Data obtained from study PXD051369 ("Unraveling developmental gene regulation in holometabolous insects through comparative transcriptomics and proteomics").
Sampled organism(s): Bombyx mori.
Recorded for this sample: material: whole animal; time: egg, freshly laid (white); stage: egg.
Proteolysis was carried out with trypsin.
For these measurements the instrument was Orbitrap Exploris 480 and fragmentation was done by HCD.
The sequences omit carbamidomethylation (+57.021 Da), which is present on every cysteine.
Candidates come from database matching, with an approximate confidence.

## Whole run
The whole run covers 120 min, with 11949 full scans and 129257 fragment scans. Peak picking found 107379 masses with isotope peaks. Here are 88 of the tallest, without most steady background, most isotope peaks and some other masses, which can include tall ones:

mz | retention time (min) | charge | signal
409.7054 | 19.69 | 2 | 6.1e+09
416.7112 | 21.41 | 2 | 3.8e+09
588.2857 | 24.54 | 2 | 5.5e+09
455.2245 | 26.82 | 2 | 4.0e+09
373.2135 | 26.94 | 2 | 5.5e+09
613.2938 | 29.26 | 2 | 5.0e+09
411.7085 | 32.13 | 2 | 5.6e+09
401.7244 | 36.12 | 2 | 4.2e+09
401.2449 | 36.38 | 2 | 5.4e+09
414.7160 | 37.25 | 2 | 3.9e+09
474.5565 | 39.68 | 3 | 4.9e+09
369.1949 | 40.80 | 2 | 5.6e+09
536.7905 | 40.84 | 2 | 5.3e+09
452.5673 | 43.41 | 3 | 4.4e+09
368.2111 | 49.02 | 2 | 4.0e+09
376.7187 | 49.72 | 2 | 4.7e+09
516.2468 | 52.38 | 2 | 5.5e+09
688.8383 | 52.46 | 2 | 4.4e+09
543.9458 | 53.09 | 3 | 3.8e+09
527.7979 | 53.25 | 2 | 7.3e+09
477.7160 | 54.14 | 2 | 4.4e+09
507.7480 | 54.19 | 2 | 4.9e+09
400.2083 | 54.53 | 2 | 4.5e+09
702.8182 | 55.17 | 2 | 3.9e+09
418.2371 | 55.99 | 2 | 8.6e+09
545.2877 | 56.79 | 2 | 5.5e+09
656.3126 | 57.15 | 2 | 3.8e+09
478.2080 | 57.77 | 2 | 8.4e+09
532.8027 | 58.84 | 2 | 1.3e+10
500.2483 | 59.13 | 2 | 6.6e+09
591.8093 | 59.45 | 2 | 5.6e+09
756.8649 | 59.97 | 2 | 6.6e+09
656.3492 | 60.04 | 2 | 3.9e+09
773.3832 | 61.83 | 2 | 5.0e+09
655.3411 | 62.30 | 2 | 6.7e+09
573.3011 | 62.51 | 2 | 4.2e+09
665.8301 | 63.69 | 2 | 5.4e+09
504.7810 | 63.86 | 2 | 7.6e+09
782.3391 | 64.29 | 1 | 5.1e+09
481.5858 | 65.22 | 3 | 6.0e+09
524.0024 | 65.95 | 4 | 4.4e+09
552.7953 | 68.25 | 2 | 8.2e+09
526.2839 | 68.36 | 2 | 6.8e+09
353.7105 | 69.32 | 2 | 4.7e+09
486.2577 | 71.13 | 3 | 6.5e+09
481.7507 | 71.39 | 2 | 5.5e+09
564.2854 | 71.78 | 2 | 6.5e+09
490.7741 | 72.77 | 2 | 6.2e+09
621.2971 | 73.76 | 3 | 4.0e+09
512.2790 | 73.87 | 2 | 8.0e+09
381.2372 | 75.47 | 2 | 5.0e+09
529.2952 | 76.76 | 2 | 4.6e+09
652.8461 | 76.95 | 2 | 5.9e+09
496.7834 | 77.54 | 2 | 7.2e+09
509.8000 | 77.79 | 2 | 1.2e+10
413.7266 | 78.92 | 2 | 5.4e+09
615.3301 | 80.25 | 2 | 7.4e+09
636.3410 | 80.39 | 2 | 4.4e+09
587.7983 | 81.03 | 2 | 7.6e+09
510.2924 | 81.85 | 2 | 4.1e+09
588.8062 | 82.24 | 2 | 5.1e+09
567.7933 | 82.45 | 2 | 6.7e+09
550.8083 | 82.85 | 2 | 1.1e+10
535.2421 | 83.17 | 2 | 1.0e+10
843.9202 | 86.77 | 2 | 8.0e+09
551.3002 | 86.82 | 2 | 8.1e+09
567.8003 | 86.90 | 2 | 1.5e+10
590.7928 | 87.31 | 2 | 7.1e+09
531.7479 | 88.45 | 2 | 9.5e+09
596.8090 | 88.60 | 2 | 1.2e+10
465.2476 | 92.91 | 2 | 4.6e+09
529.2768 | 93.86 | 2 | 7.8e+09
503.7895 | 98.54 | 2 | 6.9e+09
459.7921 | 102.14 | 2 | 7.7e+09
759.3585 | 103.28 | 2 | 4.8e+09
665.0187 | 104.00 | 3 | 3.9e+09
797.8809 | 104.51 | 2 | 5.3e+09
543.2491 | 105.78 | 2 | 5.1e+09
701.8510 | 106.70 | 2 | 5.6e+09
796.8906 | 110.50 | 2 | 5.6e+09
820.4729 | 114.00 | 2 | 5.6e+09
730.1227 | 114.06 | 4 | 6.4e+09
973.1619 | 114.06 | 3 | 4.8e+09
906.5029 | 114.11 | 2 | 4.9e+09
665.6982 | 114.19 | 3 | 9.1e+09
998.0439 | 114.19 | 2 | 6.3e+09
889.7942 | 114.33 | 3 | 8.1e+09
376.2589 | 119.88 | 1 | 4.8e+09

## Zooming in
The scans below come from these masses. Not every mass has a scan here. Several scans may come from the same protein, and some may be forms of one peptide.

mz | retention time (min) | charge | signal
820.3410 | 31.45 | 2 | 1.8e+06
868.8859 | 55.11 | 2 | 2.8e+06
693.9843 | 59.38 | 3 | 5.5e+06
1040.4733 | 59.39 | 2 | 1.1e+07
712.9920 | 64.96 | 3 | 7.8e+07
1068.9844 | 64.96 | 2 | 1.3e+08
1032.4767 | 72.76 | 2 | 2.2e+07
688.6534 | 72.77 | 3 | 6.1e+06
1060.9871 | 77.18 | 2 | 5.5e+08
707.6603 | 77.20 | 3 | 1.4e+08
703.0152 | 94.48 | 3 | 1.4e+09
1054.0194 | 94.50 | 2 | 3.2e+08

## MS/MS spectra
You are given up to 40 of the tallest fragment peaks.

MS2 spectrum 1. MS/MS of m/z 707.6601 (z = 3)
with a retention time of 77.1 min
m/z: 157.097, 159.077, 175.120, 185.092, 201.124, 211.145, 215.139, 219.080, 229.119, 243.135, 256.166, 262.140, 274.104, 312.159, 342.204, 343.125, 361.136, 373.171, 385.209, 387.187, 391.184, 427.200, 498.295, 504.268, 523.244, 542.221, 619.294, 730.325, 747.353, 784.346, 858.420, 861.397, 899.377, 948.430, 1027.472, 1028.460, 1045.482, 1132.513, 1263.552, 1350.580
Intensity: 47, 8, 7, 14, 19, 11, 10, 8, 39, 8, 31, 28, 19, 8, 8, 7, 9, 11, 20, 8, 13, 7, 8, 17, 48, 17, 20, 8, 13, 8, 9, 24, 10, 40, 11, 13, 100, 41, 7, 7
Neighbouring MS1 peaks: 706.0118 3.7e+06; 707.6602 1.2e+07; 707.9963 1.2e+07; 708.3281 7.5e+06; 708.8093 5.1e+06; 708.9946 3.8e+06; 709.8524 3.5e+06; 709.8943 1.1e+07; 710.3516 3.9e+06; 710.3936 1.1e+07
Labelled peaks:
262.14  y2 +DK
391.18  y3 +E
504.27  y4 +L
619.29  y5 +D
747.35  y6 +Q
861.40  y7 +N
948.43  y8 +S
1045.48  y9 +P
523.24  y9++
1132.51  y10 +S
1263.55  y11 +M
1350.58  y12 +S
157.10  b2 +GV
256.17  b3 +V
385.21  b4 +E
498.30  b5 +L
858.42  b9
373.17  y3-H2O
730.33  y6-NH3
1027.47  y9-H2O
1028.46  y9-NH3
159.08  int SA
185.09  int SP
201.12  int LS
215.14  int EL-CO
219.08  int SM
229.12  int VE
243.14  int EL
274.10  int SAD
342.20  int VEL
361.14  int SADS
387.19  int LSAD
542.22  int PSNQD
Assignment: GVVELSADSMSPSNQDLEDK, 0.99

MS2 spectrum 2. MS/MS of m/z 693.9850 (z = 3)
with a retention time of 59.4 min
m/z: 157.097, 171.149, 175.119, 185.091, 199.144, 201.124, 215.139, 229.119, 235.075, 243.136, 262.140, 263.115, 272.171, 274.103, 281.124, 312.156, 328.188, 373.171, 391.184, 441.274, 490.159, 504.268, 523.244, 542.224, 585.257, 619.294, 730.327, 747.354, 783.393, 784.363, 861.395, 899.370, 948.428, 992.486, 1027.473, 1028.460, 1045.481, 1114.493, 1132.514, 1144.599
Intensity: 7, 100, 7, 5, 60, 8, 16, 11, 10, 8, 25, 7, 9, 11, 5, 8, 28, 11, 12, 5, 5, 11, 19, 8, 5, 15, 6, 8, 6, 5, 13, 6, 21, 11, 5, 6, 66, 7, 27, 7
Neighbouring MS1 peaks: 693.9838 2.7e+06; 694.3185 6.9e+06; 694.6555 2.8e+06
Against scan 1, this peptide measures about 41.03 Da lighter. Shared peaks include that scan's y2, y3, y4, y5, y6, y7, y9 and y9++.
Labelled peaks:
262.14  y2 +DK
391.18  y3 +E
504.27  y4 +L
619.29  y5 +D
747.35  y6 +Q
861.40  y7 +N
1045.48  y9 +PS
523.24  y9++
199.14  b2 +VV
328.19  b3 +E
441.27  b4 +L
948.43  b9
1132.51  b11 +SP
373.17  y3-H2O
730.33  y6-NH3
1027.47  y9-H2O
1028.46  y9-NH3
783.39  b8-H2O
171.15  a2
157.10  int SP-CO
185.09  int SP
201.12  int LS
215.14  int EL-CO
229.12  int VE
235.08  int SM[+15.9949]
243.14  int EL
274.10  int SAD
542.22  int PSNQD
Assignment: VVELSADSM[+15.9949]SPSNQDLEDK, 0.99

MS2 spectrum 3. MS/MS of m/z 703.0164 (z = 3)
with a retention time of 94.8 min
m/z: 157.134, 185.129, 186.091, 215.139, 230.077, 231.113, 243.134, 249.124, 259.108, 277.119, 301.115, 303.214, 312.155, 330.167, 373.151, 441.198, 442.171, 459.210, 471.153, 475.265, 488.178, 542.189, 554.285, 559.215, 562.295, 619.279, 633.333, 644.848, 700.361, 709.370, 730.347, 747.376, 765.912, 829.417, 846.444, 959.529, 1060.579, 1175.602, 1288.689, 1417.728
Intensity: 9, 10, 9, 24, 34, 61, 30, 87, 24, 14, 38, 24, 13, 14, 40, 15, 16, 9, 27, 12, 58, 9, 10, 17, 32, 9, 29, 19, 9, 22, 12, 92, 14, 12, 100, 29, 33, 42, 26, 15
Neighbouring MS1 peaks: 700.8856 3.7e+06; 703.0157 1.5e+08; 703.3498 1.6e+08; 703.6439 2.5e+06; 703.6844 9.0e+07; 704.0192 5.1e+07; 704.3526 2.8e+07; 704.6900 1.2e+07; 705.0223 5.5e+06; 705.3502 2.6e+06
Labelled peaks:
303.21  y2 +RK
475.27  y4 +GD
562.30  y5 +S
633.33  y6 +A
747.38  y7 +N
846.44  y8 +V
959.53  y9 +I
1060.58  y10 +T
1175.60  y11 +D
1288.69  y12 +L
644.85  y12++
1417.73  y13 +E
709.37  y13++
765.91  y14++ +L
277.12  b2 +EF
730.35  y7-NH3
829.42  y8-NH3
700.36  y13-H2O++
259.11  b2-H2O
373.15  b3-H2O
488.18  b4-H2O
559.22  b5-H2O
249.12  a2
157.13  int AL-CO
185.13  int AL
215.14  int TI
230.08  int ND
243.13  int LE
301.12  int NDA
312.16  int LDT-H2O
330.17  int LDT
459.21  int ELDT
Assignment: EFNDALELDTIVNASGDRK, 0.99

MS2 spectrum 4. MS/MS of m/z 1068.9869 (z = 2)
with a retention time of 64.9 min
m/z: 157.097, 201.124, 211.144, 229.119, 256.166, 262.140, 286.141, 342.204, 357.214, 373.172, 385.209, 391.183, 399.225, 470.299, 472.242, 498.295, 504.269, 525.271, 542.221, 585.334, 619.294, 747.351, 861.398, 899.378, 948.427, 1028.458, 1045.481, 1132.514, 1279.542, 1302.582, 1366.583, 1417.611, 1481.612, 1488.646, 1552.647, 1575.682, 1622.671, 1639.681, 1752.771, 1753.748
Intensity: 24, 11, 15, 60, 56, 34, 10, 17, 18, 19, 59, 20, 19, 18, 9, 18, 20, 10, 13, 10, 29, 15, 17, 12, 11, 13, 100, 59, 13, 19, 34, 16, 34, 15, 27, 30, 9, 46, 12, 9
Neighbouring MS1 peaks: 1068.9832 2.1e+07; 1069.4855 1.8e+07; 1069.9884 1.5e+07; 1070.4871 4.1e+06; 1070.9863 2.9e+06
Relative to scan 1, this peptide measures about 16.00 Da heavier. Shared peaks include scan 1's y3, y4, y5, y6, y7, y8, y9 and y10. Moved by the same mass: that scan's y11 to 1279.54, y12 to 1366.58.
Labelled peaks:
262.14  y2 +DK
391.18  y3 +E
504.27  y4 +L
619.29  y5 +D
747.35  y6 +Q
861.40  y7 +N
948.43  y8 +S
1045.48  y9 +P
1132.51  y10 +S
1279.54  y11 +M[+15.9949]
1366.58  y12 +S
1481.61  y13 +D
1552.65  y14 +A
1639.68  y15 +S
1752.77  y16 +L
157.10  b2 +GV
256.17  b3 +V
385.21  b4 +E
498.30  b5 +L
373.17  y3-H2O
1028.46  y9-NH3
1302.58  y12-CH4SO
1417.61  y13-CH4SO
1488.65  y14-CH4SO
1575.68  y15-CH4SO
357.21  a4
470.30  a5
201.12  int LS
229.12  int VE
342.20  int VEL
542.22  int PSNQD
Assignment: GVVELSADSM[+15.9949]SPSNQDLEDK, 0.99

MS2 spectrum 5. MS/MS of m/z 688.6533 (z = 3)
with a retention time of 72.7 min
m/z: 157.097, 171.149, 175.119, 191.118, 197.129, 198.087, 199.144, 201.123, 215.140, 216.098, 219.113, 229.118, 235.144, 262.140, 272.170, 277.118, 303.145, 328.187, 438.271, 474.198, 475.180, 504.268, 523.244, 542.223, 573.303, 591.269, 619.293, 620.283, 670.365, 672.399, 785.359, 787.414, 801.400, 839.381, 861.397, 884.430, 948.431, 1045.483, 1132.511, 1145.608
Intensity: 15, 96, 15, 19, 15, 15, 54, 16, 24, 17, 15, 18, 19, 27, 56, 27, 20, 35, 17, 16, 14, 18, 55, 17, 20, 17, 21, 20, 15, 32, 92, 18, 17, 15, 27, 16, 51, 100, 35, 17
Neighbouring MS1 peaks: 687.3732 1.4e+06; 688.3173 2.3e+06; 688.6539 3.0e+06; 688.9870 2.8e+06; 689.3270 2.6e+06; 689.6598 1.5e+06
Against scan 2, this peptide measures about 16.00 Da lighter. The peaks in common include scan 2's b2, b3, y2, y4, y5, y7, y9 and y9++.
Labelled peaks:
262.14  y2 +DK
504.27  y4 +LE
619.29  y5 +D
861.40  y7 +NQ
948.43  y8 +S
1045.48  y9 +P
523.24  y9++
1132.51  y10 +S
199.14  b2 +VV
328.19  b3 +E
801.40  b8
171.15  a2
201.12  int LS
229.12  int VE
542.22  int PSNQD
Assignment: VVELSADSMSPSNQDLEDK, 0.99

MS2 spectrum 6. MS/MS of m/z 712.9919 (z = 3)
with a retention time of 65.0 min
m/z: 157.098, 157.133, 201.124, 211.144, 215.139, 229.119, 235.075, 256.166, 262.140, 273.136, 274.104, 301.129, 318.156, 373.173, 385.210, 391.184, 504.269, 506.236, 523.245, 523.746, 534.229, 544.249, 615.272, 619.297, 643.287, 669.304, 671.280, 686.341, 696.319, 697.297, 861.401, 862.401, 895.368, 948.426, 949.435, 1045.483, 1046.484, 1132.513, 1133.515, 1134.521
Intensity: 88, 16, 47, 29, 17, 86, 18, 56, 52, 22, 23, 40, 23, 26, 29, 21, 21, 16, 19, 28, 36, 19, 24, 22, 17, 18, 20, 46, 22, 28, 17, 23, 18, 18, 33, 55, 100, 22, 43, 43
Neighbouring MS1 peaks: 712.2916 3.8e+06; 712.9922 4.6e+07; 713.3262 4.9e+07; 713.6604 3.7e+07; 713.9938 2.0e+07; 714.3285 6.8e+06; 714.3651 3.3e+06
Same neutral mass as scan 4, at another charge and at about the same time. Shared peaks include scan 4's y2, y3, y4, y5, y7, y8, y9 and y10.
Labelled peaks:
262.14  y2 +DK
391.18  y3 +E
504.27  y4 +L
619.30  y5 +D
861.40  y7 +NQ
948.43  y8 +S
1045.48  y9 +P
523.25  y9++
1132.51  y10 +S
157.10  b2 +GV
256.17  b3 +V
385.21  b4 +E
373.17  y3-H2O
274.10  int SAD
Assignment: GVVELSADSM[+15.9949]SPSNQDLEDK, 0.99

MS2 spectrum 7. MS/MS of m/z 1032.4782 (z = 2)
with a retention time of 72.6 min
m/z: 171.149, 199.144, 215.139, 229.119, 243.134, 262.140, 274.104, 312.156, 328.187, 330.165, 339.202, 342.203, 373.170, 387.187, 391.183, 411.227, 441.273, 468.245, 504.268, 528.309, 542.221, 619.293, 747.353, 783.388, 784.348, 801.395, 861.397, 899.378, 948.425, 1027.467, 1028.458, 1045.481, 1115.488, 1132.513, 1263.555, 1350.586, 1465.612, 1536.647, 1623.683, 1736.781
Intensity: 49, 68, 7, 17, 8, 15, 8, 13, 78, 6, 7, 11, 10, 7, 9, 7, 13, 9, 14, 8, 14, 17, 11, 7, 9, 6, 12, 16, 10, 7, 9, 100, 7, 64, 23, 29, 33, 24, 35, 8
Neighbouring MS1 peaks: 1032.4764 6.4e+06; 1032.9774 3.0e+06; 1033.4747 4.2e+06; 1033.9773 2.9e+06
Same neutral mass as scan 5, in a different charge state and at about the same time. The peaks in common include scan 5's b8, y2, y4, y5, y7, y8, y9 and y10.
Labelled peaks:
262.14  y2 +DK
391.18  y3 +E
504.27  y4 +L
619.29  y5 +D
747.35  y6 +Q
861.40  y7 +N
948.43  y8 +S
1045.48  y9 +P
1132.51  y10 +S
1263.56  y11 +M
1350.59  y12 +S
1465.61  y13 +D
1536.65  y14 +A
1623.68  y15 +S
1736.78  y16 +L
199.14  b2 +VV
328.19  b3 +E
441.27  b4 +L
801.40  b8
373.17  y3-H2O
1027.47  y9-H2O
1028.46  y9-NH3
1115.49  y10-NH3
783.39  b8-H2O
171.15  a2
215.14  int EL-CO
229.12  int VE
243.13  int EL
274.10  int SAD
312.16  int ELS-H2O
330.17  int ELS
342.20  int VEL
387.19  int LSAD
542.22  int PSNQD
Assignment: VVELSADSMSPSNQDLEDK, 0.99

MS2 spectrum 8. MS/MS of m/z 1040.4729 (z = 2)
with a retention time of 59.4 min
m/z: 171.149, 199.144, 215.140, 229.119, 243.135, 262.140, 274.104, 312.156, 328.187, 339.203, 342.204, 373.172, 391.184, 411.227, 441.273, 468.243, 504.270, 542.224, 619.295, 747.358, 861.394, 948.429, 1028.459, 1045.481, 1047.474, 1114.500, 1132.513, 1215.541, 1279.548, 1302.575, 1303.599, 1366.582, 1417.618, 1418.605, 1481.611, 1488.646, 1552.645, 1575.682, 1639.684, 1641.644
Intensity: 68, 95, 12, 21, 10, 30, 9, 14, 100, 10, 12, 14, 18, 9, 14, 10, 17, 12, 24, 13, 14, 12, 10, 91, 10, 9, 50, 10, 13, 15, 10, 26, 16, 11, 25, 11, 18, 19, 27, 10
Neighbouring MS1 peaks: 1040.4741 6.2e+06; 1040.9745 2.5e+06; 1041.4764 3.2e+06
Same neutral mass as scan 2, in a different charge state and at about the same time. Recurring here: that scan's b11, y2, y3, y4, y5, y6, y7 and y9.
Labelled peaks:
262.14  y2 +DK
391.18  y3 +E
504.27  y4 +L
619.30  y5 +D
747.36  y6 +Q
861.39  y7 +N
1045.48  y9 +PS
1279.55  y11 +M[+15.9949]S
1366.58  y12 +S
1481.61  y13 +D
1552.65  y14 +A
1639.68  y15 +S
199.14  b2 +VV
328.19  b3 +E
441.27  b4 +L
948.43  b9
1132.51  b11 +SP
373.17  y3-H2O
1028.46  y9-NH3
1302.58  y12-CH4SO
1417.62  y13-CH4SO
1488.65  y14-CH4SO
1575.68  y15-CH4SO
1114.50  b11-H2O
171.15  a2
215.14  int EL-CO
229.12  int VE
243.14  int EL
274.10  int SAD
342.20  int VEL
542.22  int PSNQD
Assignment: VVELSADSM[+15.9949]SPSNQDLEDK, 0.99

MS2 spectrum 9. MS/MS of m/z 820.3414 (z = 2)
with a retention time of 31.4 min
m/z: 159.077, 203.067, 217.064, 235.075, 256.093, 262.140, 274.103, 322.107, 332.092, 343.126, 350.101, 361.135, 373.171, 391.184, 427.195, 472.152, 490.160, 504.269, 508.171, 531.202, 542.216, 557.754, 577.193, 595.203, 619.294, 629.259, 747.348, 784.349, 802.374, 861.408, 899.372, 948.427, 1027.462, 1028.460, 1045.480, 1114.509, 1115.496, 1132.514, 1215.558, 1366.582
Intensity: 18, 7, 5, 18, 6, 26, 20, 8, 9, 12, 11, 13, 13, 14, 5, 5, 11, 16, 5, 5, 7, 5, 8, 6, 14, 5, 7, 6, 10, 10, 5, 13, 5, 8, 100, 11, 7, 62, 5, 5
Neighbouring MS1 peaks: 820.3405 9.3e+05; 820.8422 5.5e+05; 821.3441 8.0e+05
Against scan 8, the neutral mass is about 440.26 Da lighter. The peaks in common include that scan's y2, y3, y4, y5, y6, y9 and y12. Shifted by that mass: scan 8's b9 to 508.17 (b5 here).
Labelled peaks:
262.14  y2 +DK
391.18  y3 +E
504.27  y4 +L
619.29  y5 +D
747.35  y6 +Q
948.43  y8 +SN
1045.48  y9 +P
1132.51  y10 +S
1366.58  y12 +SM[+15.9949]
159.08  b2 +SA
274.10  b3 +D
361.14  b4 +S
508.17  b5 +M[+15.9949]
595.20  b6 +S
373.17  y3-H2O
1027.46  y9-H2O
1028.46  y9-NH3
1114.51  y10-H2O
1115.50  y10-NH3
557.75  y10-H2O++
256.09  b3-H2O
343.13  b4-H2O
490.16  b5-H2O
531.20  b6-CH4SO
577.19  b6-H2O
203.07  int DS
217.06  int SM[+15.9949]-H2O
235.08  int SM[+15.9949]
322.11  int SM[+15.9949]S
332.09  int DSM[+15.9949]-H2O
350.10  int DSM[+15.9949]
427.20  int PSNQ
Assignment: SADSM[+15.9949]SPSNQDLEDK, 0.99

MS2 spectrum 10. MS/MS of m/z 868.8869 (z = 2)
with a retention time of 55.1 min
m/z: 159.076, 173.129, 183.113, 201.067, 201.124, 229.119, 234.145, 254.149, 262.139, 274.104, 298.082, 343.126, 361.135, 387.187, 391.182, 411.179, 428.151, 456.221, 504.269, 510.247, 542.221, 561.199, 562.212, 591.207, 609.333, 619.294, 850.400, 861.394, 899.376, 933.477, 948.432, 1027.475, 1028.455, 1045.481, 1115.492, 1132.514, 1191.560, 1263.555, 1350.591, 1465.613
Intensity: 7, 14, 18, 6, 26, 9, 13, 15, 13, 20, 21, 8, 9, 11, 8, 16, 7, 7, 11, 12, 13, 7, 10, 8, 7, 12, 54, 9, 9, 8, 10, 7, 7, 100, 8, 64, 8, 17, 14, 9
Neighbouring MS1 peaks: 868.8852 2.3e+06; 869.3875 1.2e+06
Relative to scan 5, this peptide measures about 327.18 Da lighter. Shared peaks include scan 5's y2, y4, y5, y7, y8, y9 and y10.
Labelled peaks:
262.14  y2 +DK
391.18  y3 +E
504.27  y4 +L
619.29  y5 +D
861.39  y7 +NQ
948.43  y8 +S
1045.48  y9 +P
1132.51  y10 +S
1263.56  y11 +M
1350.59  y12 +S
1465.61  y13 +D
201.12  b2 +LS
387.19  b4 +AD
1027.48  y9-H2O
1028.46  y9-NH3
1115.49  y10-NH3
183.11  b2-H2O
254.15  b3-H2O
173.13  a2
159.08  int SA
229.12  int DL
274.10  int SAD
361.14  int SADS
542.22  int PSNQD
Assignment: LSADSMSPSNQDLEDK, 0.99

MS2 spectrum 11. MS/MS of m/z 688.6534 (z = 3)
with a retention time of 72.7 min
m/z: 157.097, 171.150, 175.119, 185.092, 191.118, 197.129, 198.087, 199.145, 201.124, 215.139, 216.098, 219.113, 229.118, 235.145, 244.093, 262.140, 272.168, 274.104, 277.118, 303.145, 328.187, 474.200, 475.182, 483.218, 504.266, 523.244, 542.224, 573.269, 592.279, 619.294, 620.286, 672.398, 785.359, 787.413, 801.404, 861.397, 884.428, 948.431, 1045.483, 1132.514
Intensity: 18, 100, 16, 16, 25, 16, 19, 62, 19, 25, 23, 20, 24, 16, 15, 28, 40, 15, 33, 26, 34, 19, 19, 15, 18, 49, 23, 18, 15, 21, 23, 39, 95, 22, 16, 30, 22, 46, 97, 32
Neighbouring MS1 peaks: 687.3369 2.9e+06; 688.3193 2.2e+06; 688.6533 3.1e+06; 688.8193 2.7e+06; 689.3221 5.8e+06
Same precursor as scan 5 and at about the same time. Recurring here: scan 5's y2, y4, y5, y7, y8, y9, y9++ and y10.
Labelled peaks:
262.14  y2 +DK
504.27  y4 +LE
619.29  y5 +D
861.40  y7 +NQ
948.43  y8 +S
1045.48  y9 +P
523.24  y9++
1132.51  y10 +S
199.15  b2 +VV
328.19  b3 +E
801.40  b8
171.15  a2
157.10  int SP-CO
185.09  int SP
201.12  int LS
216.10  int QD-CO
229.12  int VE
244.09  int QD
274.10  int SAD
542.22  int PSNQD
Assignment: VVELSADSMSPSNQDLEDK, 0.99

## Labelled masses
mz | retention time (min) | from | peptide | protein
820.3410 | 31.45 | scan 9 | SADSM[+15.9949]SPSNQDLEDK | Low molecular mass lipoprotein PBMHP-12 (P09335)
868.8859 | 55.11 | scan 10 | LSADSMSPSNQDLEDK | Low molecular mass lipoprotein PBMHP-12 (P09335)
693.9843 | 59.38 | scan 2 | VVELSADSM[+15.9949]SPSNQDLEDK | Low molecular mass lipoprotein PBMHP-12 (P09335)
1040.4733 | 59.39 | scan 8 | VVELSADSM[+15.9949]SPSNQDLEDK | Low molecular mass lipoprotein PBMHP-12 (P09335)
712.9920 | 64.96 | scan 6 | GVVELSADSM[+15.9949]SPSNQDLEDK | Low molecular mass lipoprotein PBMHP-12 (P09335)
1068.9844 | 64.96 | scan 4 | GVVELSADSM[+15.9949]SPSNQDLEDK | Low molecular mass lipoprotein PBMHP-12 (P09335)
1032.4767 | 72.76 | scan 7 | VVELSADSMSPSNQDLEDK | Low molecular mass lipoprotein PBMHP-12 (P09335)
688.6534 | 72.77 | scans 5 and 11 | VVELSADSMSPSNQDLEDK | Low molecular mass lipoprotein PBMHP-12 (P09335)
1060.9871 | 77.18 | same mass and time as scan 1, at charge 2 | GVVELSADSMSPSNQDLEDK | Low molecular mass lipoprotein PBMHP-12 (P09335)
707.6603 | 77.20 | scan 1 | GVVELSADSMSPSNQDLEDK | Low molecular mass lipoprotein PBMHP-12 (P09335)
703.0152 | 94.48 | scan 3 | EFNDALELDTIVNASGDRK | a variant or close relative of Low molecular mass lipoprotein PBMHP-12 (P09335)
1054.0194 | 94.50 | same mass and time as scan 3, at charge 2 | EFNDALELDTIVNASGDRK | a variant or close relative of Low molecular mass lipoprotein PBMHP-12 (P09335)

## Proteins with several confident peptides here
- Scans 1, 2, 3, 4, 5, 6, 7, 8, 9, 10 and 11: 5 peptides of Low molecular mass lipoprotein PBMHP-12 (P09335) or of its close relatives.